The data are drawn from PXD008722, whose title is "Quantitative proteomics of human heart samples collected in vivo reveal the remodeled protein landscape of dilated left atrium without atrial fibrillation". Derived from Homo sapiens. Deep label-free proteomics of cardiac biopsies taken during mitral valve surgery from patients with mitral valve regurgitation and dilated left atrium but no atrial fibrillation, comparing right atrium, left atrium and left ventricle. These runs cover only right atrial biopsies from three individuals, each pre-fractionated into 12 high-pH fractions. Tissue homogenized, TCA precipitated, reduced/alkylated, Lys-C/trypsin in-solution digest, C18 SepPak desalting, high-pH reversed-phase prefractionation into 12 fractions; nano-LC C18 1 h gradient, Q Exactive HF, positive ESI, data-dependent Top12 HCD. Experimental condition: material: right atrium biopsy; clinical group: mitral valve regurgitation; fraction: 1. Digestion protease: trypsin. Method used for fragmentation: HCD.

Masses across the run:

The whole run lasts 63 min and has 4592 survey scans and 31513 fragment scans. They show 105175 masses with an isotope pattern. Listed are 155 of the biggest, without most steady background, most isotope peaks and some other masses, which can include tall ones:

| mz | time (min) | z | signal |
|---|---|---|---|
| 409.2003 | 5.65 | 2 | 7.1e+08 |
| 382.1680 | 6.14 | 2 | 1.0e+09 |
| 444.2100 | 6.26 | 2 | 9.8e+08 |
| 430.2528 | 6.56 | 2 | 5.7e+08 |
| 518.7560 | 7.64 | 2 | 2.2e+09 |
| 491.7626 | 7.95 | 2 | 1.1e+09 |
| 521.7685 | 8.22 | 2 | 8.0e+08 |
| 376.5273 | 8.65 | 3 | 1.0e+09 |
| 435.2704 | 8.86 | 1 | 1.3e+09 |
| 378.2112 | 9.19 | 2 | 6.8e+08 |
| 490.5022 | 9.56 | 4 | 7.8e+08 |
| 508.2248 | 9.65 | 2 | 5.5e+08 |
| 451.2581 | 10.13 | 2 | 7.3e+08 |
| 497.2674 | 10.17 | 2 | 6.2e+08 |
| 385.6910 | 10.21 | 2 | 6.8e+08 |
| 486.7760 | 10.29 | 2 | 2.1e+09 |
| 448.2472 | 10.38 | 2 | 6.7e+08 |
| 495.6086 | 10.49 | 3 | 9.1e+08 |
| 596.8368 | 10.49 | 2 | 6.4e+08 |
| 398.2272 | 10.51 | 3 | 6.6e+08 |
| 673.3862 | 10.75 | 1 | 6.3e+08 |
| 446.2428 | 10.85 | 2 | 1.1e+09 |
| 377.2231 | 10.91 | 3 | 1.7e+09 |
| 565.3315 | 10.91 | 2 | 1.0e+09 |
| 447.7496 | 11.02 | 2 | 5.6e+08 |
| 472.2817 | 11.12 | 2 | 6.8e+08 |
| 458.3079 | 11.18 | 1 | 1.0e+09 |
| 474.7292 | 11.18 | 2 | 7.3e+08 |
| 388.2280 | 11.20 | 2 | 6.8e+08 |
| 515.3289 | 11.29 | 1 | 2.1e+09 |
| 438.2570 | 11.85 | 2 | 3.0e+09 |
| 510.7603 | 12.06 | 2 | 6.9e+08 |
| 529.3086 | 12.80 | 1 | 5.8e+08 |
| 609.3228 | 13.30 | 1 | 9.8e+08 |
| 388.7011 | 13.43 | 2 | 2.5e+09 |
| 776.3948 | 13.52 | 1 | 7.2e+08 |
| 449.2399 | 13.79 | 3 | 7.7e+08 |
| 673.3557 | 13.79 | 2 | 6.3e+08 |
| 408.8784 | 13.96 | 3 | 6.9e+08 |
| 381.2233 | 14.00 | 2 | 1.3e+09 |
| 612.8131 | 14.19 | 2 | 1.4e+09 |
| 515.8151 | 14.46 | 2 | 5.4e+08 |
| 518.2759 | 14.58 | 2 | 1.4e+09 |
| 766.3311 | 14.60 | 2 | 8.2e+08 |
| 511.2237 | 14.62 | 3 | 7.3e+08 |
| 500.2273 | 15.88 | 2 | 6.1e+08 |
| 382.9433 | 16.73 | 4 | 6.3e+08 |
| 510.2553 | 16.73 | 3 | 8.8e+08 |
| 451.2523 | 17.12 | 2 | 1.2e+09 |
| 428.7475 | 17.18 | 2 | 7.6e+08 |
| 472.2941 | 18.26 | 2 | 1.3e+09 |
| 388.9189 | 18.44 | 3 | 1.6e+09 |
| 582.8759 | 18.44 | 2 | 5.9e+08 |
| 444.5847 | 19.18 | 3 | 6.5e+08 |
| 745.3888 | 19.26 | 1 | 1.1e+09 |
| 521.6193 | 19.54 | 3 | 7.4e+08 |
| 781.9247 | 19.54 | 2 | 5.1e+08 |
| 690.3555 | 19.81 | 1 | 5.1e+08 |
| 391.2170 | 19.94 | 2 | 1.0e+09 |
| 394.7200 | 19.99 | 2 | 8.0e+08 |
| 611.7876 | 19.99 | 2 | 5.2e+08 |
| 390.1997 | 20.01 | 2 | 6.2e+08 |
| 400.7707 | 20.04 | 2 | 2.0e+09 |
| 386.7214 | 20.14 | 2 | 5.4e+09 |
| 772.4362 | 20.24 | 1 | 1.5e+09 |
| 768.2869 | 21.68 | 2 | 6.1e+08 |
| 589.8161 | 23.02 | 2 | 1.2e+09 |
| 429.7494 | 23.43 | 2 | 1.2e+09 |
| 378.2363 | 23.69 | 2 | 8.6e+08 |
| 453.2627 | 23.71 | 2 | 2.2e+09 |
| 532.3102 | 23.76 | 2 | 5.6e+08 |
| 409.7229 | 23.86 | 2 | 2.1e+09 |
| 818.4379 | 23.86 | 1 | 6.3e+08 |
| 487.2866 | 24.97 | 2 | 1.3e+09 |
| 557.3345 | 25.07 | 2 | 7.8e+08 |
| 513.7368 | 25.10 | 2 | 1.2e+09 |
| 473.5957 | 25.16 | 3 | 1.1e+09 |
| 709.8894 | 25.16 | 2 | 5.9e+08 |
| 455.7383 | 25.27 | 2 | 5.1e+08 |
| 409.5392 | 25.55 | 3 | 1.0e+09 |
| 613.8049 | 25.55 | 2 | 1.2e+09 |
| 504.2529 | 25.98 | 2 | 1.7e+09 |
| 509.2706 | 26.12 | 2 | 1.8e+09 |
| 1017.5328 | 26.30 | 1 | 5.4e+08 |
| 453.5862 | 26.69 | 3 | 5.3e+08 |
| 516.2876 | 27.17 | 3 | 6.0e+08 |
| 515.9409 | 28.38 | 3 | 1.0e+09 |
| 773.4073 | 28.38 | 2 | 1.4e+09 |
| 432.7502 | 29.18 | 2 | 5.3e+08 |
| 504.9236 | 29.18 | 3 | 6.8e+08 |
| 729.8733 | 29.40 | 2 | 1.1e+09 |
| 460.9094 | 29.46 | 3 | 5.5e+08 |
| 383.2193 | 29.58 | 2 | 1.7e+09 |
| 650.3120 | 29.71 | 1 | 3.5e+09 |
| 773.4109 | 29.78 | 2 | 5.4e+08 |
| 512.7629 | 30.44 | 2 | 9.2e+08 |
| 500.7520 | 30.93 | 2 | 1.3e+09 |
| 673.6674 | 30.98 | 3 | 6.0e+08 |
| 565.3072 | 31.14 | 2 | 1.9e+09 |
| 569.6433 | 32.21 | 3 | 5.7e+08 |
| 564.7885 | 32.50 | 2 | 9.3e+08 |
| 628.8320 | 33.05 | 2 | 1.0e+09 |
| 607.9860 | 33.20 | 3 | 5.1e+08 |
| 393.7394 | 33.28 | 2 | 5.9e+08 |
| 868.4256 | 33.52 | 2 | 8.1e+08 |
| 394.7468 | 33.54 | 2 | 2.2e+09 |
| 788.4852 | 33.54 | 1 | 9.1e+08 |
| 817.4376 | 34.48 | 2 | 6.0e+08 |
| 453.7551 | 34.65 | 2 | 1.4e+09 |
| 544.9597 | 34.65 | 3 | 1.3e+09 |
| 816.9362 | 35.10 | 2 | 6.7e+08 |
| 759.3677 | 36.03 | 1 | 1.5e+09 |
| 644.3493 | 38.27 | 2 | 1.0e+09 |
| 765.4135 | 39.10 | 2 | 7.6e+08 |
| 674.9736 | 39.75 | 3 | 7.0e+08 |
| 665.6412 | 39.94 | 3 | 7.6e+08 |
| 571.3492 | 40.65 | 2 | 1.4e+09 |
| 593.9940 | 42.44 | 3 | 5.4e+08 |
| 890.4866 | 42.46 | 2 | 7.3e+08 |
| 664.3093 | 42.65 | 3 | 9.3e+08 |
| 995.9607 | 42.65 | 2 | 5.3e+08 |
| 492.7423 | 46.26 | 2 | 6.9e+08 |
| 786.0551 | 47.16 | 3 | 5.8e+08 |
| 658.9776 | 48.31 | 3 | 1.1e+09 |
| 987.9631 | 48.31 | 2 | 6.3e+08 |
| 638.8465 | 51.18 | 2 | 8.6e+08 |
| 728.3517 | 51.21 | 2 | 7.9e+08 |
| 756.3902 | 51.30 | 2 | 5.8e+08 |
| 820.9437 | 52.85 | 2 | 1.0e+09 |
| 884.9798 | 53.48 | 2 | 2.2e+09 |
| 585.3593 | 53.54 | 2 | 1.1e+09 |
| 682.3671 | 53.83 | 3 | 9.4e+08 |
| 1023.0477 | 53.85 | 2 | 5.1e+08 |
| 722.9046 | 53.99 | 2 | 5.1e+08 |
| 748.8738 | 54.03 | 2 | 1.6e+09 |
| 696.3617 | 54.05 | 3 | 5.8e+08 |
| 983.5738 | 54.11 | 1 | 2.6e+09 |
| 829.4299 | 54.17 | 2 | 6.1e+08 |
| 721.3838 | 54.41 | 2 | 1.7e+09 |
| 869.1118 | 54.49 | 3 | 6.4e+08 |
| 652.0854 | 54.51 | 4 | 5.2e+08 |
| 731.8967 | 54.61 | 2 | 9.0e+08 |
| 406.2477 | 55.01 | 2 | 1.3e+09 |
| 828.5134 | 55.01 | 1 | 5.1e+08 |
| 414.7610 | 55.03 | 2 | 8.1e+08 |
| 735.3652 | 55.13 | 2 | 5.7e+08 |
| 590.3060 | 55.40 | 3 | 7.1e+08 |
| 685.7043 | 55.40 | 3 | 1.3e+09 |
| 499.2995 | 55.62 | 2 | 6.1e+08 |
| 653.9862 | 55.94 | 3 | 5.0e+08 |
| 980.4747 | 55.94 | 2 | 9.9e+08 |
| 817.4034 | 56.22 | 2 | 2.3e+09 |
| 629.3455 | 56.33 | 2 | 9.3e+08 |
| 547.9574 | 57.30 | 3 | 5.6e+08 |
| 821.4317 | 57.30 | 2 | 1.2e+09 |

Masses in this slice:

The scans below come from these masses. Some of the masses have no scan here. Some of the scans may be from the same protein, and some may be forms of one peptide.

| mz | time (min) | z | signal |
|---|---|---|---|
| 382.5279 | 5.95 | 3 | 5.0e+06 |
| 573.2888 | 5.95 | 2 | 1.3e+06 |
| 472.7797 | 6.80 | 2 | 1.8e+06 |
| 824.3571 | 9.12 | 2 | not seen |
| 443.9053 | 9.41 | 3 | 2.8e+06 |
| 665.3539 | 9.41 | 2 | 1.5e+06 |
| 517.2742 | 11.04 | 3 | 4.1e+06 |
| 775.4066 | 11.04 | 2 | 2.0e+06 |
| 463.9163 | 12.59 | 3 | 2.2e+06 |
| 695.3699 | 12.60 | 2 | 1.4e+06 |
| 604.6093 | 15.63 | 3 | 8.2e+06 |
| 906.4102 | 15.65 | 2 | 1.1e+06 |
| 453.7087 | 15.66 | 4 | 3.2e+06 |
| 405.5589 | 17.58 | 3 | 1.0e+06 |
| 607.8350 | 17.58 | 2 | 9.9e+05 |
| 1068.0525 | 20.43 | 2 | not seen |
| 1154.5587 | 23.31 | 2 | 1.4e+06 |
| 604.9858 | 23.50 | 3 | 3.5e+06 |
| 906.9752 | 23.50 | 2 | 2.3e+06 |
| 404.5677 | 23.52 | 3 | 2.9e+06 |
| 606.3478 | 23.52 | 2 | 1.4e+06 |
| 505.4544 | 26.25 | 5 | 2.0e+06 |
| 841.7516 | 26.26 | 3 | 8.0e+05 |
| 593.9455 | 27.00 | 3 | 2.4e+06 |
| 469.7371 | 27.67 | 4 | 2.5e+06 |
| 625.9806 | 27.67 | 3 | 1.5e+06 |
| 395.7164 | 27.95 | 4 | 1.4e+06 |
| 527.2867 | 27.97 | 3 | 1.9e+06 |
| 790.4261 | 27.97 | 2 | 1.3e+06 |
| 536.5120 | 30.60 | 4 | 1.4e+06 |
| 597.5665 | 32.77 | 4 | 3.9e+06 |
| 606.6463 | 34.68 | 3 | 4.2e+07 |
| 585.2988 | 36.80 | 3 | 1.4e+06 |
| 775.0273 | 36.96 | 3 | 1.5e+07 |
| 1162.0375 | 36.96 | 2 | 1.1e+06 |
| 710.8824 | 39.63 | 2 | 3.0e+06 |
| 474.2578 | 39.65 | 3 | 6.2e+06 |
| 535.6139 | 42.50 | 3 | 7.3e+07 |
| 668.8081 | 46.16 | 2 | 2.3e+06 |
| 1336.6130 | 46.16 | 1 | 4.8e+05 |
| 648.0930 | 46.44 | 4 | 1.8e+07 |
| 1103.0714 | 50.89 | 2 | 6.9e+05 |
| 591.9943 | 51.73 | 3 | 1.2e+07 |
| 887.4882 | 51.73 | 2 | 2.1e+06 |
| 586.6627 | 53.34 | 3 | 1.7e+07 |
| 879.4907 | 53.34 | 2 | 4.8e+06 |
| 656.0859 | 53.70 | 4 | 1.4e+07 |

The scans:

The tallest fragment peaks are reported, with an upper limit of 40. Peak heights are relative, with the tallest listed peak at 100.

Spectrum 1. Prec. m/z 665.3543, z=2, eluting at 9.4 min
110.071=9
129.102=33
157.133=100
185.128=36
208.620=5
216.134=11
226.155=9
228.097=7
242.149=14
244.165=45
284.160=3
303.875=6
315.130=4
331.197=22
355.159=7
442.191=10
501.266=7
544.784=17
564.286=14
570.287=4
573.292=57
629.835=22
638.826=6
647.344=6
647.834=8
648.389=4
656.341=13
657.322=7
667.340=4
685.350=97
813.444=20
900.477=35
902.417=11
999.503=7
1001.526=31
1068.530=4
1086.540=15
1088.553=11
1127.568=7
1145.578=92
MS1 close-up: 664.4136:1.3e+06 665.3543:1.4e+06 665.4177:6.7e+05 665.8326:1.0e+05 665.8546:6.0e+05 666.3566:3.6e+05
Ranking: {"AIGSTSKPQESPK": "firm"}
From: DNA repair protein XRCC1 (XRCC1, P18887)
Assigned peaks: 129.10 [y1-18], 157.13 [a2], 185.13 [b2], 216.13 [SK internal], 226.16 [y2-18], 242.15 [b3], 244.17 [y2], 331.20 [y3], 355.16 [PQE internal], 442.19 [PQES internal], 501.27 [y9^2], 544.78 [y10^2], 564.29 [y11-18^2], 570.29 [y5-18], 573.29 [y11^2], 629.84 [y12^2], 656.34 [precursor-18^2], 667.34 [y6-18], 685.35 [y6], 813.44 [y7], 900.48 [y8], 999.50 [b10], 1001.53 [y9], 1068.53 [b11-18], 1086.54 [b11], 1088.55 [y10], 1127.57 [y11-18], 1145.58 [y11]

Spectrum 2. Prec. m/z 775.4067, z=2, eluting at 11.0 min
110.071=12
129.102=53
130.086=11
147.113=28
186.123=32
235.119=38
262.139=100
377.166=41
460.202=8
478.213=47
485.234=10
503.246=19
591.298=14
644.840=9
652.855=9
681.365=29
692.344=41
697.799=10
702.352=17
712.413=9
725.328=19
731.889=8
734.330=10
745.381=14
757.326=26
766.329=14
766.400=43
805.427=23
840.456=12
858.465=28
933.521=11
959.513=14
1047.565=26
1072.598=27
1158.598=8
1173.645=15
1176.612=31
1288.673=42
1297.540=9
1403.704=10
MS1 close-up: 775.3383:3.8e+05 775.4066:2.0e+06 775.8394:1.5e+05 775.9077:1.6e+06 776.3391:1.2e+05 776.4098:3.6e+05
Ranking: {"STGKENKITITN[+0.9840]DK": "firm"}
From: Heat shock cognate 71 kDa protein (HSPA8, P11142) (or a close relative)
Assigned peaks: 129.10 [y1-18], 130.09 [y1-17], 147.11 [y1], 186.12 [GK internal], 262.14 [y2], 377.17 [y3], 460.20 [y4-18], 478.21 [y4], 485.23 [b5-18], 503.25 [b5], 591.30 [y5], 644.84 [b12^2], 652.86 [y11^2], 681.37 [y12^2], 692.34 [y6], 702.35 [b13^2], 731.89 [y13^2], 745.38 [b7], 766.40 [precursor-18^2], 805.43 [y7], 840.46 [b8-18], 858.47 [b8], 933.52 [y8], 959.51 [b9], 1047.57 [y9], 1072.60 [b10], 1158.60 [y10-18], 1173.65 [b11], 1176.61 [y10], 1288.67 [b12], 1403.70 [b13]

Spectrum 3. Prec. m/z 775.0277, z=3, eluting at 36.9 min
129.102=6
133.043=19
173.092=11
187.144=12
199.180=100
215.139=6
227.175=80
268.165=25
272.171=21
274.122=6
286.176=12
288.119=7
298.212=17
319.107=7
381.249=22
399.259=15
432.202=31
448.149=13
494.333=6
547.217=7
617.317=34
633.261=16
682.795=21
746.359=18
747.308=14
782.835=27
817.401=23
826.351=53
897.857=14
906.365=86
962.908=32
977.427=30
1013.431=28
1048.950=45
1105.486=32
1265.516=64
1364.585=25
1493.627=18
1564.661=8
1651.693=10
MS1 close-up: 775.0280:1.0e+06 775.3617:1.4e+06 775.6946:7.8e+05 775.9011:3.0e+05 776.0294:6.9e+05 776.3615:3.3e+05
Ranking: {"LLATLC[+57.0215]SAEVC[+57.0215]QC[+57.0215]AEGKC[+57.0215]PR": "firm"}
From: Complement C4-B (C4B, P0C0L5) (or a close relative)
Assigned peaks: 133.04 [Imm-C(cam)], 173.09 [AT internal], 187.14 [TL-28 internal], 199.18 [a2], 215.14 [TL internal], 227.18 [b2], 268.17 [LAT-18 internal], 272.17 [y2], 274.12 [LC[+57.0215] internal], 286.18 [LAT internal], 288.12 [SAE internal], 298.21 [b3], 319.11 [C[+57.0215]SA internal], 381.25 [b4-18], 399.26 [b4], 432.20 [y3], 448.15 [C[+57.0215]SAE internal], 494.33 [b5-18], 617.32 [y5], 633.26 [y10^2], 682.80 [y11^2], 746.36 [y6], 782.84 [y13^2], 817.40 [y7], 826.35 [y14^2], 897.86 [y15-17^2], 906.37 [y15^2], 962.91 [y16^2], 977.43 [y8], 1013.43 [y17^2], 1048.95 [y18^2], 1105.49 [y9], 1265.52 [y10], 1364.59 [y11], 1493.63 [y12], 1564.66 [y13], 1651.69 [y14]

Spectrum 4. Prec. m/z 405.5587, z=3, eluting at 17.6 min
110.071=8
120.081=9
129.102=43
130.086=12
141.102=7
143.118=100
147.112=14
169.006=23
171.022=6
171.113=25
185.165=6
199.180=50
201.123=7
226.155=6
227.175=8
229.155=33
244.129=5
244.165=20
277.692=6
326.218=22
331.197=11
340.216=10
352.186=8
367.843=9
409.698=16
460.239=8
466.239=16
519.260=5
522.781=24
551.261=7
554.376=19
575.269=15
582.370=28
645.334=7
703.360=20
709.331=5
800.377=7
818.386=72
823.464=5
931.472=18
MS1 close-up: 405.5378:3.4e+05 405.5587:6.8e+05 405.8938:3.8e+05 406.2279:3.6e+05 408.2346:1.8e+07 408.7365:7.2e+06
Ranking: {"AVLIDKDQ[+0.9840]SPK": "firm"}
From: 3-hydroxyisobutyryl-CoA hydrolase, mitochondrial (HIBCH, Q6NVY1)
Assigned peaks: 129.10 [y1-18], 130.09 [y1-17], 143.12 [a2], 147.11 [y1], 171.11 [b2], 199.18 [LI-28 internal], 226.16 [y2-18], 227.18 [LI internal], 244.13 [DK internal], 244.17 [y2], 331.20 [y3], 352.19 [y6^2], 409.70 [y7^2], 460.24 [y4], 466.24 [y8^2], 522.78 [y9^2], 575.27 [y5], 703.36 [y6], 800.38 [y7-18], 818.39 [y7], 931.47 [y8]

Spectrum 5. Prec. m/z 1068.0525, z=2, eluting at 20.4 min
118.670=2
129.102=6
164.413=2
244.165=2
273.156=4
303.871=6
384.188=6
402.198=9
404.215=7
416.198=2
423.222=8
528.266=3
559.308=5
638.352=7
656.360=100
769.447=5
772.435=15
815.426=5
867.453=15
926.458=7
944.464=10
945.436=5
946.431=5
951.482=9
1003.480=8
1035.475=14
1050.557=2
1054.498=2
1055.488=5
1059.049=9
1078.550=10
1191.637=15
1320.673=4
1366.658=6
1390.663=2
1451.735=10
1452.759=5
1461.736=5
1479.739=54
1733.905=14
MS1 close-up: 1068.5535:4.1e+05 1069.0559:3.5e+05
Ranking: {"GSKEPSTKEPSTHIPPLDSK": "good"}
From: Protein phosphatase 1 regulatory subunit 1A (PPP1R1A, Q13522)
Assigned peaks: 129.10 [y1-18], 273.16 [b3], 384.19 [b4-18], 402.20 [b4], 423.22 [PPLD internal], 559.31 [y5], 638.35 [y6-18], 656.36 [y6], 769.45 [y7], 815.43 [b8], 867.45 [y16^2], 926.46 [b9-18], 944.46 [b9], 951.48 [b18^2], 1059.05 [precursor-18^2], 1191.64 [y11], 1320.67 [y12], 1366.66 [b13], 1461.74 [b14-18], 1479.74 [b14], 1733.91 [y16]

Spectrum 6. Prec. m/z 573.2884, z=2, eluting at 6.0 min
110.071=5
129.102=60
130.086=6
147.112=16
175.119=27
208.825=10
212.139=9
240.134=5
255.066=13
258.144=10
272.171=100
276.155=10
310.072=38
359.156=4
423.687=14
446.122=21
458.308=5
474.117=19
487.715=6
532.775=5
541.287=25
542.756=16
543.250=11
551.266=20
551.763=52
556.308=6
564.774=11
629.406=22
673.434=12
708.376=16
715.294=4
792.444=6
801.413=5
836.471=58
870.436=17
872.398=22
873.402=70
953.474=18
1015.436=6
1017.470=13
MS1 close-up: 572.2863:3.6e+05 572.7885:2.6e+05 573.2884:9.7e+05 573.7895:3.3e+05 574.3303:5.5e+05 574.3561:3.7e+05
Ranking: {"KM[+15.9949]MATYKEK": "fair", "KMM[+15.9949]ATYKEK": "speculative"}
These differ only in where the modification sits.
From: Succinate dehydrogenase [ubiquinone] iron-sulfur subunit, mitochondrial (SDHB, P21912)
Assigned peaks (top candidate): 129.10 [y1-18], 130.09 [y1-17], 147.11 [y1], 212.14 [b2-64], 258.14 [y2-18], 276.16 [y2], 541.29 [precursor-64^2], 564.77 [precursor-17^2], 870.44 [b7], 953.47 [y8-64], 1017.47 [y8]

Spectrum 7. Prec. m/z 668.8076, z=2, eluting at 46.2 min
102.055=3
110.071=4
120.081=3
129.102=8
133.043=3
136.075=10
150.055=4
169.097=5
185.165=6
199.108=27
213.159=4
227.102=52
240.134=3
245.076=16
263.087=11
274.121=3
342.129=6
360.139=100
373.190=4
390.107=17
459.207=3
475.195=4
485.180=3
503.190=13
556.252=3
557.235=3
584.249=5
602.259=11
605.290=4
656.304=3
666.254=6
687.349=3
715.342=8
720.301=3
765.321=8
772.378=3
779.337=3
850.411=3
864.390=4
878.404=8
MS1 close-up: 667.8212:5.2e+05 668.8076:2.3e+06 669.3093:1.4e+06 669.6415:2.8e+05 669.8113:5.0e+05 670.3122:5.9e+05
Ranking: {"VLC[+57.0215]GGDIYVPED": "firm"}
From: 4-trimethylaminobutyraldehyde dehydrogenase (ALDH9A1, P49189)
Assigned peaks: 102.06 [Imm-E], 133.04 [Imm-C(cam)], 136.08 [Imm-Y], 185.17 [a2], 199.11 [PE-28 internal], 213.16 [b2], 227.10 [PE internal], 245.08 [y2-18], 263.09 [y2], 274.12 [LC[+57.0215] internal], 342.13 [y3-18], 360.14 [y3], 373.19 [b3], 390.11 [C[+57.0215]GGD internal], 459.21 [y4], 584.25 [b6-18], 602.26 [b6], 687.35 [a7], 715.34 [b7], 850.41 [a8], 878.40 [b8]

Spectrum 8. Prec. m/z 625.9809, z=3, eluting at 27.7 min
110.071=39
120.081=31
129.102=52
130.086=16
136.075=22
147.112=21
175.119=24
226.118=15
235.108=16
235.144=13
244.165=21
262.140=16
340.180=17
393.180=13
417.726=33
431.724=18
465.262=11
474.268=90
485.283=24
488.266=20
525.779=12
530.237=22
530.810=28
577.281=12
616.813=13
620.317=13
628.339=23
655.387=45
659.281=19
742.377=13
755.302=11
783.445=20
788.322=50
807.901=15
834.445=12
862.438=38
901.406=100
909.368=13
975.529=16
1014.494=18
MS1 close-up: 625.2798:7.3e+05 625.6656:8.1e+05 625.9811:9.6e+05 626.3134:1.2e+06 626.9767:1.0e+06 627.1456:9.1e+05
Ranking: {"IDRDKSFILEEHMDK": "firm"}
From: 3-hydroxyisobutyryl-CoA hydrolase, mitochondrial (HIBCH, Q6NVY1)
Assigned peaks: 110.07 [Imm-H], 120.08 [Imm-F], 129.10 [y1-18], 130.09 [y1-17], 147.11 [y1], 235.11 [SF internal], 262.14 [y2], 393.18 [y3], 431.72 [b7^2], 488.27 [b8^2], 530.24 [y4], 628.34 [b5], 659.28 [y5], 742.38 [b12^2], 788.32 [y6], 807.90 [b13^2], 834.45 [a7], 862.44 [b7], 901.41 [y7], 975.53 [b8], 1014.49 [y8]

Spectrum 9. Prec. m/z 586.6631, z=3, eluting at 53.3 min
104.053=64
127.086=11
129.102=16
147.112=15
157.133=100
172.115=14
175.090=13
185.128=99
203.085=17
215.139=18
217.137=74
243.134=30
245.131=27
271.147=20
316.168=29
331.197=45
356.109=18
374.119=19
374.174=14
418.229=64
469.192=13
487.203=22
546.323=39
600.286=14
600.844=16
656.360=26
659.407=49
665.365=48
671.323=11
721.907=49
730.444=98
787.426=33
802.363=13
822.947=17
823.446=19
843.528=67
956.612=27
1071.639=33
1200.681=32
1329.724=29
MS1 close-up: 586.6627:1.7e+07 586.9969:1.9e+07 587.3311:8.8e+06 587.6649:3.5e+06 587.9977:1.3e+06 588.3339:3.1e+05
Ranking: {"LAMLEEDLLALKSPSK": "firm"}
From: 3-hydroxyisobutyryl-CoA hydrolase, mitochondrial (HIBCH, Q6NVY1)
Assigned peaks: 104.05 [Imm-M], 129.10 [y1-18], 147.11 [y1], 157.13 [a2], 175.09 [AM-28 internal], 185.13 [b2], 203.09 [AM internal], 215.14 [LE-28 internal], 217.14 [ML-28 internal], 243.13 [LE internal], 245.13 [ML internal], 316.17 [b3], 331.20 [y3], 356.11 [EED-18 internal], 374.12 [EED internal], 374.17 [MLE internal], 418.23 [y4], 487.20 [LEED internal], 546.32 [y5], 600.84 [y11^2], 656.36 [y12-18^2], 659.41 [y6], 665.37 [y12^2], 721.91 [y13^2], 730.44 [y7], 787.43 [y14^2], 802.36 [b7], 822.95 [y15^2], 823.45 [y15^2 13C], 843.53 [y8], 956.61 [y9], 1071.64 [y10], 1200.68 [y11], 1329.72 [y12]

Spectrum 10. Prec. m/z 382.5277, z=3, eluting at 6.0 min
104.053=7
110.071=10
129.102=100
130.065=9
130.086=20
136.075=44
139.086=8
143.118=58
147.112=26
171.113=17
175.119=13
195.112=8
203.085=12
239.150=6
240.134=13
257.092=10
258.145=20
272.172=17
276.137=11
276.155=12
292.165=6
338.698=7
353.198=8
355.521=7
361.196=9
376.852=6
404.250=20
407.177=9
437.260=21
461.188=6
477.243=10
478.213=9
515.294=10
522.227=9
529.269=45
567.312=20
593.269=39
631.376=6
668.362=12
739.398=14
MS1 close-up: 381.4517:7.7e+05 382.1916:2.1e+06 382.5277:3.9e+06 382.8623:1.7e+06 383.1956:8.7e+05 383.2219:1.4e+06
Ranking: {"KM[+15.9949]MATYKEK": "good", "KMM[+15.9949]ATYKEK": "speculative"}
These differ only in where the modification sits.
From: Succinate dehydrogenase [ubiquinone] iron-sulfur subunit, mitochondrial (SDHB, P21912)
Assigned peaks (top candidate): 104.05 [Imm-M], 129.10 [y1-18], 130.09 [y1-17], 136.08 [Imm-Y], 147.11 [y1], 258.15 [y2-18], 276.14 [b2], 276.16 [y2], 361.20 [y6-18^2], 376.85 [precursor-17^3], 404.25 [y3], 407.18 [b3], 461.19 [b4-17], 478.21 [b4], 567.31 [y4], 668.36 [y5], 739.40 [y6]

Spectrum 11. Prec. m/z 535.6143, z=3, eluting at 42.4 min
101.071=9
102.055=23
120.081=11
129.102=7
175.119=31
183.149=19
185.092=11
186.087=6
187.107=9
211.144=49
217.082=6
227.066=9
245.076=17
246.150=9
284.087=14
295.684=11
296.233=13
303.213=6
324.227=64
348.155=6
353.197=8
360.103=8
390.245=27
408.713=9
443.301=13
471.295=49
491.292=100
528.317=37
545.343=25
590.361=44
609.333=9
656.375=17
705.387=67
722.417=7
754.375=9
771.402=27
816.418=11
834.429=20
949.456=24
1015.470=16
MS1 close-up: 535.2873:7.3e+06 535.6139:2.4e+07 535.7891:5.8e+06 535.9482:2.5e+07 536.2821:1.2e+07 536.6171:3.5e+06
Ranking: not identified

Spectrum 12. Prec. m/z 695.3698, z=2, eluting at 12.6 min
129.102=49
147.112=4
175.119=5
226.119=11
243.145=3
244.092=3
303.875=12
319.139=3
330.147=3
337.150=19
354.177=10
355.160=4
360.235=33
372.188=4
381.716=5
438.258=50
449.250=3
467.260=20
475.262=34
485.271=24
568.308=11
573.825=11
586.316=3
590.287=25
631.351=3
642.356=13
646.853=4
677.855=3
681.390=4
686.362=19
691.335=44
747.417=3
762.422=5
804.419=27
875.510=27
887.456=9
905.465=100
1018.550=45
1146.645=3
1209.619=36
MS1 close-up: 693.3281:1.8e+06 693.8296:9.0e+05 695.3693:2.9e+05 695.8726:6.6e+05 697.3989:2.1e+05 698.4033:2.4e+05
Ranking: {"ENKITITN[+0.9840]DKGR": "firm"}
From: Heat shock cognate 71 kDa protein (HSPA8, P11142) (or a close relative)
Assigned peaks: 175.12 [y1], 243.15 [NK internal], 244.09 [b2], 354.18 [b3-18], 355.16 [b3-17], 360.24 [y3], 372.19 [b3], 467.26 [b4-18], 475.26 [y4], 485.27 [b4], 568.31 [b5-18], 573.83 [y10^2], 586.32 [b5], 590.29 [y5], 681.39 [b6-18], 686.36 [precursor-18^2], 691.34 [y6], 804.42 [y7], 887.46 [y8-18], 905.47 [y8], 1018.55 [y9], 1146.65 [y10]

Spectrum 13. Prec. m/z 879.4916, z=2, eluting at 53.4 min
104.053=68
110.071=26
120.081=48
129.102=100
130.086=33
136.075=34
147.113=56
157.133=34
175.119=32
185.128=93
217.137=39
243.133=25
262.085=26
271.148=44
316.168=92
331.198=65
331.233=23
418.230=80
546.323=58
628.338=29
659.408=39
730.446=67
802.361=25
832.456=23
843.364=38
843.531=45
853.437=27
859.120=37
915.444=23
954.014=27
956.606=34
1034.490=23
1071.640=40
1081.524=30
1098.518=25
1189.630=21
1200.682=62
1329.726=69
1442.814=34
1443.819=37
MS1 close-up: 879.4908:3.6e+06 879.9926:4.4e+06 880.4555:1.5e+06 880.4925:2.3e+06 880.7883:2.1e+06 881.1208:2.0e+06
The same neutral mass as scan 9, in a different charge state and at about the same time. The peaks in common include that scan's y5, y6, y7, y8, y9, y10, y11 and y12.
Ranking: {"LAMLEEDLLALKSPSK": "firm"}
From: 3-hydroxyisobutyryl-CoA hydrolase, mitochondrial (HIBCH, Q6NVY1)
Assigned peaks: 104.05 [Imm-M], 129.10 [y1-18], 130.09 [y1-17], 147.11 [y1], 157.13 [a2], 185.13 [b2], 243.13 [LE internal], 316.17 [b3], 331.20 [y3], 418.23 [y4], 546.32 [y5], 659.41 [y6], 730.45 [y7], 802.36 [b7], 843.53 [y8], 915.44 [b8], 956.61 [y9], 1071.64 [y10], 1200.68 [y11], 1329.73 [y12], 1442.81 [y13], 1443.82 [y13 13C]

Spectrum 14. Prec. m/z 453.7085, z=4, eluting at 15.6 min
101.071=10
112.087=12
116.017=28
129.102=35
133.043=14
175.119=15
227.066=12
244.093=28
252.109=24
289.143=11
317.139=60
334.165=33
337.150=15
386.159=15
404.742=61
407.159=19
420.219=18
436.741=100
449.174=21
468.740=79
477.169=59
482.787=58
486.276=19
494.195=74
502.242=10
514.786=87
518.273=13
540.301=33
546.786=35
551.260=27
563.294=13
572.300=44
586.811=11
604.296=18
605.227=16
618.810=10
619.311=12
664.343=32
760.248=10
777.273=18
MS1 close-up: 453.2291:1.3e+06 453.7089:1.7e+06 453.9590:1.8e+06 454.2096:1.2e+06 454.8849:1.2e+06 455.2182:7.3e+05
Ranking: {"RC[+57.0215]C[+57.0215]QDGVTRLPM[+15.9949]M[+15.9949]R": "firm"}
From: Complement C4-B (C4B, P0C0L5) (or a close relative)
Assigned peaks: 101.07 [Imm-Q], 112.09 [Imm-R-17], 133.04 [Imm-C(cam)], 175.12 [y1], 289.14 [a2], 317.14 [b2], 436.74 [y7-64^2], 449.17 [a3], 468.74 [y7^2], 477.17 [b3], 486.28 [y8-64^2], 502.24 [y4-64], 514.79 [y9-64^2], 518.27 [y8^2], 546.79 [y9^2], 572.30 [y10-64^2], 604.30 [y10^2], 605.23 [b4], 760.25 [b6-17], 777.27 [b6]

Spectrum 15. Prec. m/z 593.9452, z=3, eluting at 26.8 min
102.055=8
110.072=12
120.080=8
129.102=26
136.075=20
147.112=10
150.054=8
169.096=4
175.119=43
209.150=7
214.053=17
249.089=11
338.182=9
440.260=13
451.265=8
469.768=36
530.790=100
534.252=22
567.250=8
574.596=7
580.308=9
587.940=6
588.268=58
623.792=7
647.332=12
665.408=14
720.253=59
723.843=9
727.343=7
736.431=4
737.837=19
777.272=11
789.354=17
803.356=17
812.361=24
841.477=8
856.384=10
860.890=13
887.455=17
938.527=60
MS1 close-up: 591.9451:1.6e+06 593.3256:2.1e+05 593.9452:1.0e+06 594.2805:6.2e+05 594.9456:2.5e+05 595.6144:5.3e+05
Compared with scan 14, the neutral mass is about 31.99 Da lighter. Recurring here: that scan's b6 and y1. Moved by the same mass, divided by the ion's charge: scan 14's y9^2 to 530.79.
Ranking: {"RC[+57.0215]C[+57.0215]QDGVTRLPMMR": "firm"}
From: Complement C4-B (C4B, P0C0L5) (or a close relative)
Assigned peaks: 175.12 [y1], 530.79 [y9^2], 534.25 [y4], 567.25 [b9^2], 587.94 [precursor-18^3], 588.27 [precursor-17^3], 623.79 [b10^2], 647.33 [y5], 720.25 [b5], 737.84 [b12^2], 777.27 [b6], 803.36 [b13^2], 812.36 [y13^2], 887.46 [y7-17]

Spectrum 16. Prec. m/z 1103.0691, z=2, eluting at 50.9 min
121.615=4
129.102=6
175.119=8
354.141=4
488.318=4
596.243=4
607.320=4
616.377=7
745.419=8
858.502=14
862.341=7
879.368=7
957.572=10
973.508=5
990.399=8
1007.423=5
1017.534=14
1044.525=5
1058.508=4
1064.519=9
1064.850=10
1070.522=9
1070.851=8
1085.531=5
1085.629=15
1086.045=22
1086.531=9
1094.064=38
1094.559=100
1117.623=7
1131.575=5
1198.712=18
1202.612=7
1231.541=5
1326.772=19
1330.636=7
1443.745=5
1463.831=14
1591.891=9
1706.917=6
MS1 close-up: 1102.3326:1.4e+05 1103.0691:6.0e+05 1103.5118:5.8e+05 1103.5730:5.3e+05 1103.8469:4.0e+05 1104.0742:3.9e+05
Ranking: {"QNQQDQHQIQVLEQSILR": "firm"}
From: Palmdelphin (PALMD, Q9NP74)
Assigned peaks: 175.12 [y1], 354.14 [b3-17], 488.32 [y4], 596.24 [b5-18], 616.38 [y5], 745.42 [y6], 858.50 [y7], 862.34 [b7-17], 879.37 [b7], 957.57 [y8], 973.51 [y16-17^2], 990.40 [b8-17], 1007.42 [b8], 1085.63 [y9], 1094.06 [precursor-18^2], 1094.56 [precursor-17^2], 1198.71 [y10], 1231.54 [b10-17], 1326.77 [y11], 1463.83 [y12], 1591.89 [y13], 1706.92 [y14]

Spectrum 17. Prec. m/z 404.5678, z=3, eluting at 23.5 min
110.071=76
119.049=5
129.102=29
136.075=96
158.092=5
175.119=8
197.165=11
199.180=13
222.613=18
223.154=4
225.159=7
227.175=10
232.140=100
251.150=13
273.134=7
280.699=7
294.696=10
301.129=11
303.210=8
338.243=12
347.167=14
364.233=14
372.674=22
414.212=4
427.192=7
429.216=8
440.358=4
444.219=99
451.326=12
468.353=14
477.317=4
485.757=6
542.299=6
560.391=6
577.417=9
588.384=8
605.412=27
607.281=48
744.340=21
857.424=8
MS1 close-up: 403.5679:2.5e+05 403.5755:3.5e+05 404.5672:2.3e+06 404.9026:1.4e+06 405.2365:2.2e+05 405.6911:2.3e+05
Ranking: {"KLLLHYPDGR": "firm"}
From: Isoform 2 of Sarcalumenin (SRL, Q86TD4-1)
Assigned peaks: 110.07 [Imm-H], 136.08 [Imm-Y], 158.09 [y1-17], 175.12 [y1], 199.18 [LL-28 internal], 222.61 [y4^2], 223.15 [LH-28 internal], 225.16 [b2-17], 227.18 [LL internal], 232.14 [y2], 251.15 [LH internal], 273.13 [HY-28 internal], 294.70 [b5-17^2], 301.13 [HY internal], 303.21 [b5^2], 338.24 [b3-17], 347.17 [y3], 364.23 [LLH internal], 372.67 [y6^2], 414.21 [LHY internal], 427.19 [y4-17], 429.22 [y7^2], 440.36 [a4], 444.22 [y4], 451.33 [b4-17], 468.35 [b4], 477.32 [LLLH internal], 485.76 [y8^2], 542.30 [y9^2], 577.42 [a5], 588.38 [b5-17], 605.41 [b5], 607.28 [y5], 744.34 [y6], 857.42 [y7]

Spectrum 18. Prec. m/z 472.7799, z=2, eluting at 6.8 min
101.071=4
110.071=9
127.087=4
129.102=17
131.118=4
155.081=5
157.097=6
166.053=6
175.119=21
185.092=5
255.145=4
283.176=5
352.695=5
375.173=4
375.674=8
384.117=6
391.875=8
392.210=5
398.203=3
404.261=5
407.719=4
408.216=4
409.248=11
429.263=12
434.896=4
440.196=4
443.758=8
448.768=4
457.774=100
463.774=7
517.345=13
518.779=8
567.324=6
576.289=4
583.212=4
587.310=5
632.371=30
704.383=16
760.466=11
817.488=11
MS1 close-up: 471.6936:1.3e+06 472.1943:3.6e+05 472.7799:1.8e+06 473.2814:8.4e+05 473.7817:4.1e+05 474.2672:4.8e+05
Ranking: {"LQAITDKR": "fair"}
From: Palmdelphin (PALMD, Q9NP74), if the peptide is right
Assigned peaks: 101.07 [Imm-Q], 175.12 [y1], 407.72 [y7-17^2], 408.22 [y7-17^2 13C], 409.25 [b4-17], 463.77 [precursor-18^2], 632.37 [y5]

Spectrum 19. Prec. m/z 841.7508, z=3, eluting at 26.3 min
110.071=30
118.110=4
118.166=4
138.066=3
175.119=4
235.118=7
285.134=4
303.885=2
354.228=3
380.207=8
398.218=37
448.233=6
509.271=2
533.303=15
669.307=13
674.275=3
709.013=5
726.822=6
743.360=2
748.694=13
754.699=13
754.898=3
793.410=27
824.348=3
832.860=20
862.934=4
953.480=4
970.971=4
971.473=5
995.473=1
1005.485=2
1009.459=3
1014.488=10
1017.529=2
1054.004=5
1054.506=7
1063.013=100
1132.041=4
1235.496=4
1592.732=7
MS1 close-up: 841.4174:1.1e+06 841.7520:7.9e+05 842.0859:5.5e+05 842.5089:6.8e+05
Ranking: {"LFHPSSESEQGLTRPHADTGSIR as its M+1 isotope": "good"}
From: Phospholipase D1 (PLD1, Q13393)
Assigned peaks: 110.07 [Imm-H], 175.12 [y1], 235.12 [HP internal], 285.13 [FH internal], 380.21 [b3-18], 398.22 [b3], 533.30 [y5], 709.01 [y20^3], 754.70 [y21^3], 754.90 [y14^2], 862.93 [y16^2], 953.48 [y9], 970.97 [y18^2], 971.47 [y18^2 13C], 995.47 [b18^2], 1005.49 [y19-18^2], 1014.49 [y19^2], 1054.00 [y20-18^2], 1054.51 [y20-17^2], 1063.01 [y20^2]

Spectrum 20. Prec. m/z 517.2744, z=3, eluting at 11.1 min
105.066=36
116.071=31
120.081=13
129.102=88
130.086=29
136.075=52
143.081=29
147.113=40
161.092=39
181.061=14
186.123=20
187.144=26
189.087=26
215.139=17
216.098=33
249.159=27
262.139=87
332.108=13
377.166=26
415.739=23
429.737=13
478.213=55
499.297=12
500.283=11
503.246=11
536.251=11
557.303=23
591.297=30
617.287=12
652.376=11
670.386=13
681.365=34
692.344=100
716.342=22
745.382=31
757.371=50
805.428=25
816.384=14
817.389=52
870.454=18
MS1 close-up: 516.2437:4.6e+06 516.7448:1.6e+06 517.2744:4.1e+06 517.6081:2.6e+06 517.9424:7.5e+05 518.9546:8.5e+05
The same neutral mass as scan 2, in a different charge state and at about the same time. Shared peaks include scan 2's y1, y2, y3, y4, y5, y6, y7 and y12^2.
Ranking: {"STGKENKITITN[+0.9840]DK": "firm"}
From: Heat shock cognate 71 kDa protein (HSPA8, P11142) (or a close relative)
Assigned peaks: 129.10 [y1-18], 130.09 [y1-17], 147.11 [y1], 161.09 [a2], 186.12 [GK internal], 187.14 [IT-28 internal], 189.09 [b2], 215.14 [IT internal], 262.14 [y2], 332.11 [TN[+0.9840]D internal], 377.17 [y3], 429.74 [b8^2], 478.21 [y4], 500.28 [KENK internal], 503.25 [b5], 591.30 [y5], 617.29 [b6], 681.37 [y12^2], 692.34 [y6], 745.38 [b7], 805.43 [y7]

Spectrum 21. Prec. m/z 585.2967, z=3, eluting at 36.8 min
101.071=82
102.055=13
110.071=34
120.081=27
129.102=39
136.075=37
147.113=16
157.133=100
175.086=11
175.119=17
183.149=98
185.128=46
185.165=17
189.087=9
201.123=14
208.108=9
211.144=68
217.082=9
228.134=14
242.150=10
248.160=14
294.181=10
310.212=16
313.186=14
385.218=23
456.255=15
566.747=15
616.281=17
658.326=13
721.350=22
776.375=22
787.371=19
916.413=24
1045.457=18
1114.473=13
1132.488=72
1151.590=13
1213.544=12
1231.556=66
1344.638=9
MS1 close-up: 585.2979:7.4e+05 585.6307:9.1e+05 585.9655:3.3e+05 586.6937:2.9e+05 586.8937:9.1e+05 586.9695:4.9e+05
Ranking: {"ALQPIVSEEEW[+15.9949]AHTK": "good"}
From: Carnitine O-acetyltransferase (CRAT, P43155)
Assigned peaks: 101.07 [Imm-Q], 102.06 [Imm-E], 110.07 [Imm-H], 129.10 [y1-18], 147.11 [y1], 157.13 [a2], 183.15 [PI-28 internal], 185.13 [b2], 189.09 [SE-28 internal], 211.14 [PI internal], 217.08 [SE internal], 242.15 [LQ internal], 248.16 [y2], 310.21 [PIV internal], 313.19 [b3], 385.22 [y3], 456.26 [y4], 566.75 [y9^2], 616.28 [y10^2], 658.33 [y5], 721.35 [y12^2], 776.38 [y13-18^2], 787.37 [y6], 916.41 [y7], 1045.46 [y8], 1114.47 [y9-18], 1132.49 [y9], 1213.54 [y10-18], 1231.56 [y10], 1344.64 [y11]

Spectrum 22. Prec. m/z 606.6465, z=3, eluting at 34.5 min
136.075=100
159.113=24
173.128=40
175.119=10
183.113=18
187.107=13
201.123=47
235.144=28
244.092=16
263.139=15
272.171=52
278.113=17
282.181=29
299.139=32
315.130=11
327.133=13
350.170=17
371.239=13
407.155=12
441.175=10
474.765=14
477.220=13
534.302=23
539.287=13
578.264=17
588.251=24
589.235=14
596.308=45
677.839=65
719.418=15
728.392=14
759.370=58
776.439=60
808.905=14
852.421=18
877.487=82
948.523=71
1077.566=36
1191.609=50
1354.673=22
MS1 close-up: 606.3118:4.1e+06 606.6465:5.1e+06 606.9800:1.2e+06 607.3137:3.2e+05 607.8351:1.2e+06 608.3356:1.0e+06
Ranking: unidentified
A peptide near this m/z would explain some peaks: ISVYYNEATGGKYVPR [z=3] - 175.12 [y1], 201.12 [b2], 272.17 [y2], 371.24 [y3], 534.30 [y4], 719.42 [y6], 776.44 [y7], 877.49 [y8], 948.52 [y9], 1077.57 [y10], 1191.61 [y11], 1354.67 [y12]

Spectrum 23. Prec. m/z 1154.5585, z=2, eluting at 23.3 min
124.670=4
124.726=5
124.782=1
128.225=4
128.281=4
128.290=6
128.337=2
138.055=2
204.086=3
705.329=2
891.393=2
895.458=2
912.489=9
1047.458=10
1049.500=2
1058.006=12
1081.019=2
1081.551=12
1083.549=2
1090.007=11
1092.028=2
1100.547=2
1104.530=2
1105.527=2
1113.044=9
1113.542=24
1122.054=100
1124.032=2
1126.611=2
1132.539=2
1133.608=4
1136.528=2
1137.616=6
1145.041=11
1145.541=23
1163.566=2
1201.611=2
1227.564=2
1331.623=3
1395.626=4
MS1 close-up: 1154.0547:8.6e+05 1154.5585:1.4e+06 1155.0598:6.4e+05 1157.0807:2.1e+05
Ranking: {"IIREREDEIATM[+15.9949]EC[+57.0215]INNGK as its M+1 isotope": "tentative"}
From: 4-trimethylaminobutyraldehyde dehydrogenase (ALDH9A1, P49189), if the peptide is right
Assigned peaks: 705.33 [y6], 895.46 [b7-17], 912.49 [b7], 1081.02 [b18^2], 1122.05 [precursor-64^2], 1145.04 [precursor-18^2], 1145.54 [precursor-17^2], 1331.62 [y12-64], 1395.63 [y12]

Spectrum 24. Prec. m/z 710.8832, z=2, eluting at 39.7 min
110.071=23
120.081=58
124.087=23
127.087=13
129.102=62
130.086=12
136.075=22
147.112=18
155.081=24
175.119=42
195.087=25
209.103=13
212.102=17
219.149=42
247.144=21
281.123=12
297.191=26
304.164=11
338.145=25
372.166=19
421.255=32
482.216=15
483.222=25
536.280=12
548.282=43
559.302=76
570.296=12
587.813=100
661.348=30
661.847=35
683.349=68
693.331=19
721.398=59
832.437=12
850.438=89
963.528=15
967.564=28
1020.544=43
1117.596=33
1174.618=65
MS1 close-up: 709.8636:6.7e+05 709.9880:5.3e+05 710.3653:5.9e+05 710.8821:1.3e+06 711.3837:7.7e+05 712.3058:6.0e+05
Ranking: {"VFGPGIEGKDVFR": "firm"}
From: Filamin-B (FLNB, O75369)
Assigned peaks: 120.08 [Imm-F], 127.09 [GP-28 internal], 155.08 [GP internal], 175.12 [y1], 212.10 [GPG internal], 219.15 [a2], 247.14 [b2], 304.16 [b3], 421.26 [y3], 536.28 [y4], 559.30 [y10^2], 587.81 [y11^2], 661.35 [y12^2], 661.85 [y12^2 13C], 721.40 [y6], 832.44 [y7-18], 850.44 [y7], 963.53 [y8], 1020.54 [y9], 1117.60 [y10], 1174.62 [y11]

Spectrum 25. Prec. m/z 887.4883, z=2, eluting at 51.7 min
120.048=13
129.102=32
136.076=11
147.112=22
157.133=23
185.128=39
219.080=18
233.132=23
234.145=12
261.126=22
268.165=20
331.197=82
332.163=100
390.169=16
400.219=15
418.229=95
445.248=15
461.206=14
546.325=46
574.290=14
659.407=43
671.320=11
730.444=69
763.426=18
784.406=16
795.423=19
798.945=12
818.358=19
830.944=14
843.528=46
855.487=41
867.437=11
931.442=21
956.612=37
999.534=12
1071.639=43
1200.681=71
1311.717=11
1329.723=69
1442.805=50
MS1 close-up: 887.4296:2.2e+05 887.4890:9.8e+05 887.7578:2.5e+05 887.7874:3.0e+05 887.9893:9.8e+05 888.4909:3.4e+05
Compared with scan 13, the neutral mass is about 15.99 Da heavier. Shared peaks include scan 13's y6, y7, y8, y9, y10, y11, y12 and y13. Shifted by that mass: scan 13's b3 to 332.16, b7 to 818.36, b8 to 931.44.
Ranking: {"LAM[+15.9949]LEEDLLALKSPSK": "firm"}
From: 3-hydroxyisobutyryl-CoA hydrolase, mitochondrial (HIBCH, Q6NVY1)
Assigned peaks: 129.10 [y1-18], 147.11 [y1], 157.13 [a2], 185.13 [b2], 219.08 [AM[+15.9949] internal], 233.13 [M[+15.9949]L-28 internal], 234.15 [y2], 261.13 [M[+15.9949]L internal], 268.17 [b3-64], 331.20 [y3], 332.16 [b3], 390.17 [M[+15.9949]LE internal], 400.22 [y4-18], 418.23 [y4], 445.25 [b4], 461.21 [AM[+15.9949]LE internal], 546.33 [y5], 574.29 [b5], 659.41 [y6], 730.44 [y7], 763.43 [y14-64^2], 795.42 [y14^2], 798.95 [y15-64^2], 818.36 [b7], 830.94 [y15^2], 843.53 [y8], 855.49 [precursor-64^2], 931.44 [b8], 956.61 [y9], 1071.64 [y10], 1200.68 [y11], 1311.72 [y12-18], 1329.72 [y12], 1442.81 [y13]

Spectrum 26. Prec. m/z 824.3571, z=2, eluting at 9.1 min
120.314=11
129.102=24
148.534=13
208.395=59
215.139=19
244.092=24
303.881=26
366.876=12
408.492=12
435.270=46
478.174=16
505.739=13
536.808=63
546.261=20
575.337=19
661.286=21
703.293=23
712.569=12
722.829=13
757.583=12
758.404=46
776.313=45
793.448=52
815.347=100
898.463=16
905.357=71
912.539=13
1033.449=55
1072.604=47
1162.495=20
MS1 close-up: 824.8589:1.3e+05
Ranking: {"EINEEKEDDEQNR": "firm"}
From: Palmdelphin (PALMD, Q9NP74)
Assigned peaks: 215.14 [a2], 244.09 [NE internal], 546.26 [y4], 661.29 [y5], 703.29 [y11^2], 776.31 [y6], 815.35 [precursor-18^2], 905.36 [y7], 1033.45 [y8], 1162.50 [y9]

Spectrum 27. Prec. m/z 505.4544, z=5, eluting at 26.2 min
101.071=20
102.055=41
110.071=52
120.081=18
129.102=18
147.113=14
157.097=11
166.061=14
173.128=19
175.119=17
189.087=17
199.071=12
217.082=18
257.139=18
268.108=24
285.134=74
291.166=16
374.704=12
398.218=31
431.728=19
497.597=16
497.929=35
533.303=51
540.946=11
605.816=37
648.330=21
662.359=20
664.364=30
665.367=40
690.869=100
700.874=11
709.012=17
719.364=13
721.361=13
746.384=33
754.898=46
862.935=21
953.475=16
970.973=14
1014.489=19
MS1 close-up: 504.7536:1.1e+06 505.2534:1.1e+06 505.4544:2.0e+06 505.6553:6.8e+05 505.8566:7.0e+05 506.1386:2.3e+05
Ranking: {"LFHPSSESEQGLTRPHADTGSIR as its M+1 isotope": "firm"}
From: Phospholipase D1 (PLD1, Q13393)
Assigned peaks: 101.07 [Imm-Q], 102.06 [Imm-E], 110.07 [Imm-H], 120.08 [Imm-F], 175.12 [y1], 189.09 [SE-28 internal], 199.07 [SE-18 internal], 217.08 [SE internal], 257.14 [FH-28 internal], 285.13 [FH internal], 398.22 [b3], 533.30 [y5], 605.82 [y11^2], 648.33 [y6], 662.36 [y12^2], 690.87 [y13^2], 709.01 [y20^3], 719.36 [y7], 746.38 [y14-17^2], 754.90 [y14^2], 862.94 [y16^2], 953.48 [y9], 970.97 [y18^2], 1014.49 [y19^2]

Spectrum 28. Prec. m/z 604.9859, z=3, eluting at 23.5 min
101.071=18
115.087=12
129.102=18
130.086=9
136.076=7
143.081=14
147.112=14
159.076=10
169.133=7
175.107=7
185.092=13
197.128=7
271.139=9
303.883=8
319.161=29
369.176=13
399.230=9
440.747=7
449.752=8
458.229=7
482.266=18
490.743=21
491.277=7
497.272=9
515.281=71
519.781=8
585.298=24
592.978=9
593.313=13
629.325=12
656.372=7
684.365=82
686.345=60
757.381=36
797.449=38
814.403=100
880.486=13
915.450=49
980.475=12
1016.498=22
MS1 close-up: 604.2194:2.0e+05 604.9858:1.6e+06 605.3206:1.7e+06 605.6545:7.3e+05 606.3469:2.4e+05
Ranking: {"AAQKADVLTTGAGNPVGDK": "firm"}
From: Catalase (CAT, P04040)
Assigned peaks: 101.07 [Imm-Q], 115.09 [a2], 129.10 [y1-18], 130.09 [y1-17], 143.08 [b2], 147.11 [y1], 159.08 [TG internal], 169.13 [PV-28 internal], 197.13 [PV internal], 271.14 [b3], 319.16 [y3], 369.18 [PVGD internal], 399.23 [b4], 440.75 [b9-18^2], 449.75 [b9^2], 458.23 [y10^2], 497.27 [y5-18], 515.28 [y5], 519.78 [b11-18^2], 585.30 [b6], 629.33 [y6], 656.37 [a7], 684.37 [b7], 686.35 [y7], 757.38 [y8], 797.45 [b8], 814.40 [y9], 880.49 [b9-18], 915.45 [y10], 1016.50 [y11]

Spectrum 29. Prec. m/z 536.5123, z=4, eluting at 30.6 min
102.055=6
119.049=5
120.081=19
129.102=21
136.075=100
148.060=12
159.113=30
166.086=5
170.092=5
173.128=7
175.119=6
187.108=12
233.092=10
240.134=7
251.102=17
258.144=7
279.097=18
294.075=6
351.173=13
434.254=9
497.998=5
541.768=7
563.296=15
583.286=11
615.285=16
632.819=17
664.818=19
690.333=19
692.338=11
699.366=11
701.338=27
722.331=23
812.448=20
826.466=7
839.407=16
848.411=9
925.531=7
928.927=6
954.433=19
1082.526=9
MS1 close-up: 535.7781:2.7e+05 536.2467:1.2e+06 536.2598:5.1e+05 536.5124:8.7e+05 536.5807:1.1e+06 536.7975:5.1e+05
Ranking: {"SVVC[+57.0215]SGFEKEEEENLTRK as its M+2 isotope": "tentative"}
From: Cx9C motif-containing protein 4 (CMC4, P56277), if the peptide is right
Assigned peaks: 102.06 [Imm-E], 120.08 [Imm-F], 129.10 [y1-18], 159.11 [a2], 187.11 [b2], 839.41 [y14-18^2], 848.41 [y14^2]

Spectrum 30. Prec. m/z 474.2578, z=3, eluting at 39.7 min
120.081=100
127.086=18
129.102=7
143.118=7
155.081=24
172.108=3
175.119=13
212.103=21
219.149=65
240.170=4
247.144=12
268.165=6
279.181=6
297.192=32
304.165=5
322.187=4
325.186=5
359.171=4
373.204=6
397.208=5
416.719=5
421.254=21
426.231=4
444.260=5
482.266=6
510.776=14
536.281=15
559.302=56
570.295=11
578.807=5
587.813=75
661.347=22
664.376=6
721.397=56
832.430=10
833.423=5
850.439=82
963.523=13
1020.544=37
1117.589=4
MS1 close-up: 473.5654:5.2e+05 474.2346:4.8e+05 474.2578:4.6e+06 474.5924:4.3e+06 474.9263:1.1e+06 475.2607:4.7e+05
Same neutral mass as scan 24, in a different charge state and at about the same time. The peaks in common include scan 24's y6, y7, y8, y9, y10, y10^2, y11^2 and y12^2.
Ranking: {"VFGPGIEGKDVFR": "firm"}
From: Filamin-B (FLNB, O75369)
Assigned peaks: 120.08 [Imm-F], 127.09 [GP-28 internal], 155.08 [GP internal], 175.12 [y1], 212.10 [GPG internal], 219.15 [a2], 247.14 [b2], 268.17 [PGI internal], 304.17 [b3], 322.19 [y2], 325.19 [GPGI internal], 359.17 [FGPG internal], 373.20 [y10^3], 397.21 [PGIE internal], 416.72 [y7-18^2], 421.25 [y3], 482.27 [y8^2], 510.78 [y9^2], 536.28 [y4], 559.30 [y10^2], 578.81 [y11-18^2], 587.81 [y11^2], 661.35 [y12^2], 664.38 [y5], 721.40 [y6], 832.43 [y7-18], 850.44 [y7], 963.52 [y8], 1020.54 [y9], 1117.59 [y10]

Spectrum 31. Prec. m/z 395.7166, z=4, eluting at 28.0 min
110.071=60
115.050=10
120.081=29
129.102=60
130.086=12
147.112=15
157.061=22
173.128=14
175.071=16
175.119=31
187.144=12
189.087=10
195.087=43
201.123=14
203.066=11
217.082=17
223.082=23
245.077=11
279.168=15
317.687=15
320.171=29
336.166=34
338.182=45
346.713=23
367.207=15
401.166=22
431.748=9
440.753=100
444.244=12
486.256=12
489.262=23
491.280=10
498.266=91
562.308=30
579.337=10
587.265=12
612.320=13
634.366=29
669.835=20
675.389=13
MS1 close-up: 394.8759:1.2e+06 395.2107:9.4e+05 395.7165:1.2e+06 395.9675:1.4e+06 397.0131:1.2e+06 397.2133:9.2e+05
Ranking: {"IKN[+0.9840]EVDSTLTFRR": "firm"}
From: Succinate dehydrogenase [ubiquinone] iron-sulfur subunit, mitochondrial (SDHB, P21912)
Assigned peaks: 120.08 [Imm-F], 175.07 [DS-28 internal], 175.12 [y1], 189.09 [ST internal], 203.07 [DS internal], 217.08 [N[+0.9840]E-28 internal], 245.08 [N[+0.9840]E internal], 346.71 [y5^2], 431.75 [y7-18^2], 440.75 [y7^2], 486.26 [b4], 489.26 [y8-18^2], 498.27 [y8^2], 562.31 [y4-17], 579.34 [y4], 612.32 [y10^2], 669.84 [y11^2], 675.39 [y5-17]

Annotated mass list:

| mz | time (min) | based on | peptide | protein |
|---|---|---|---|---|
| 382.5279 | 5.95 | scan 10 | KM[+15.9949]MATYKEK (site uncertain) | SDHB |
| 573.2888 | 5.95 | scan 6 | KM[+15.9949]MATYKEK (site uncertain) | SDHB |
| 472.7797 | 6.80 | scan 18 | LQAITDKR (uncertain) | PALMD, if the peptide is right |
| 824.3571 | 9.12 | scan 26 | EINEEKEDDEQNR | PALMD |
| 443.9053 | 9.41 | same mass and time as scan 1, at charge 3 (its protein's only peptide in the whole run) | AIGSTSKPQESPK | XRCC1 (rests on one peptide) |
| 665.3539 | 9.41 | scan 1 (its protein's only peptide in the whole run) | AIGSTSKPQESPK | XRCC1 (rests on one peptide) |
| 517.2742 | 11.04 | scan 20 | STGKENKITITN[+0.9840]DK | HSPA8 (or a close relative) |
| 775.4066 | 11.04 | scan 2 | STGKENKITITN[+0.9840]DK | HSPA8 (or a close relative) |
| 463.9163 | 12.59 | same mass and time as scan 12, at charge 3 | ENKITITN[+0.9840]DKGR | HSPA8 (or a close relative) |
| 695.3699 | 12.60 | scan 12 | ENKITITN[+0.9840]DKGR | HSPA8 (or a close relative) |
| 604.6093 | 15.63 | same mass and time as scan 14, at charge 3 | RC[+57.0215]C[+57.0215]QDGVTRLPM[+15.9949]M[+15.9949]R | C4B (or a close relative) |
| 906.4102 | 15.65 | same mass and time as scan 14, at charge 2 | RC[+57.0215]C[+57.0215]QDGVTRLPM[+15.9949]M[+15.9949]R | C4B (or a close relative) |
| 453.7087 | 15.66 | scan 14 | RC[+57.0215]C[+57.0215]QDGVTRLPM[+15.9949]M[+15.9949]R | C4B (or a close relative) |
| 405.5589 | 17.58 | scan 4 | AVLIDKDQ[+0.9840]SPK | HIBCH |
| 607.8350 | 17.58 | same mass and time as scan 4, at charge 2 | AVLIDKDQ[+0.9840]SPK | HIBCH |
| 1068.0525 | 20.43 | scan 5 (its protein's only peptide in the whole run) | GSKEPSTKEPSTHIPPLDSK | PPP1R1A (rests on one peptide) |
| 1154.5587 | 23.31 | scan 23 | IIREREDEIATM[+15.9949]EC[+57.0215]INNGK as its M+1 isotope (uncertain) | ALDH9A1, if the peptide is right |
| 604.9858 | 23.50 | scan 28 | AAQKADVLTTGAGNPVGDK | CAT |
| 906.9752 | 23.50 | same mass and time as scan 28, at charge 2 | AAQKADVLTTGAGNPVGDK | CAT |
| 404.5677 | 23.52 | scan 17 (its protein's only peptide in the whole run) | KLLLHYPDGR | SRL (rests on one peptide) |
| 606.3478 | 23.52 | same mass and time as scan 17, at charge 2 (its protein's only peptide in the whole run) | KLLLHYPDGR | SRL (rests on one peptide) |
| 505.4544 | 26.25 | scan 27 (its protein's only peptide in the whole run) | LFHPSSESEQGLTRPHADTGSIR as its M+1 isotope | PLD1 (rests on one peptide) |
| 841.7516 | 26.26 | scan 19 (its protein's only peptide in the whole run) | LFHPSSESEQGLTRPHADTGSIR as its M+1 isotope | PLD1 (rests on one peptide) |
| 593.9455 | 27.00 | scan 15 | RC[+57.0215]C[+57.0215]QDGVTRLPMMR | C4B (or a close relative) |
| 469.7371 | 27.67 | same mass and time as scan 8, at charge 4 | IDRDKSFILEEHMDK | HIBCH |
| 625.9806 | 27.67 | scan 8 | IDRDKSFILEEHMDK | HIBCH |
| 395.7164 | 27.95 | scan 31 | IKN[+0.9840]EVDSTLTFRR | SDHB |
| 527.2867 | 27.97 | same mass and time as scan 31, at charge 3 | IKN[+0.9840]EVDSTLTFRR | SDHB |
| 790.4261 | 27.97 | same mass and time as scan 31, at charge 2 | IKN[+0.9840]EVDSTLTFRR | SDHB |
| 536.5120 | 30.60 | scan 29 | SVVC[+57.0215]SGFEKEEEENLTRK as its M+2 isotope (uncertain) | CMC4, if the peptide is right |
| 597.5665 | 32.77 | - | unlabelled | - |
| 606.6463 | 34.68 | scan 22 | unlabelled | - |
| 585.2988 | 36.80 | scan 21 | ALQPIVSEEEW[+15.9949]AHTK | CRAT |
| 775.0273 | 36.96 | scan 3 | LLATLC[+57.0215]SAEVC[+57.0215]QC[+57.0215]AEGKC[+57.0215]PR | C4B (or a close relative) |
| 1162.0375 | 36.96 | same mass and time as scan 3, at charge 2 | LLATLC[+57.0215]SAEVC[+57.0215]QC[+57.0215]AEGKC[+57.0215]PR | C4B (or a close relative) |
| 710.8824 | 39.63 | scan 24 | VFGPGIEGKDVFR | FLNB |
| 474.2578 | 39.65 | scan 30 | VFGPGIEGKDVFR | FLNB |
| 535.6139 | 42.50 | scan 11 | unlabelled | - |
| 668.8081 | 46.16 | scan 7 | VLC[+57.0215]GGDIYVPED | ALDH9A1 |
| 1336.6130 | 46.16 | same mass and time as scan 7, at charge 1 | VLC[+57.0215]GGDIYVPED | ALDH9A1 |
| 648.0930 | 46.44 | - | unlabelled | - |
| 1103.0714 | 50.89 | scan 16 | QNQQDQHQIQVLEQSILR | PALMD |
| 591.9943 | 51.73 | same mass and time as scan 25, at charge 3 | LAM[+15.9949]LEEDLLALKSPSK | HIBCH |
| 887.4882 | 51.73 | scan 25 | LAM[+15.9949]LEEDLLALKSPSK | HIBCH |
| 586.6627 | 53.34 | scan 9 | LAMLEEDLLALKSPSK | HIBCH |
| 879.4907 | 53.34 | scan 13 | LAMLEEDLLALKSPSK | HIBCH |
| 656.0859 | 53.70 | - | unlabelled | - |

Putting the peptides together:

- Scans 2, 12 and 20: 2 peptides of Heat shock cognate 71 kDa protein (HSPA8, P11142). These scans cover residues 494-509 of its 646 residues. Each could also come from a close relative.
- Scans 3, 14 and 15: 2 peptides of Complement C4-B (C4B, P0C0L5). These scans cover residues 701-714 and 1578-1597 of its 1744 residues. Each could also come from a close relative.
- Scans 4, 8, 9, 13 and 25: 3 peptides of 3-hydroxyisobutyryl-CoA hydrolase, mitochondrial (HIBCH, Q6NVY1). These scans cover residues 222-237, 253-267 and 348-358 of its 386 residues.
- Scans 6, 10 and 31: 2 peptides of Succinate dehydrogenase [ubiquinone] iron-sulfur subunit, mitochondrial (SDHB, P21912). These scans cover residues 79-91 and 268-276 of its 280 residues.
- Scans 16 and 26: 2 peptides of Palmdelphin (PALMD, Q9NP74). These scans cover residues 67-84 and 158-170 of its 551 residues. Scan 18 may belong here too.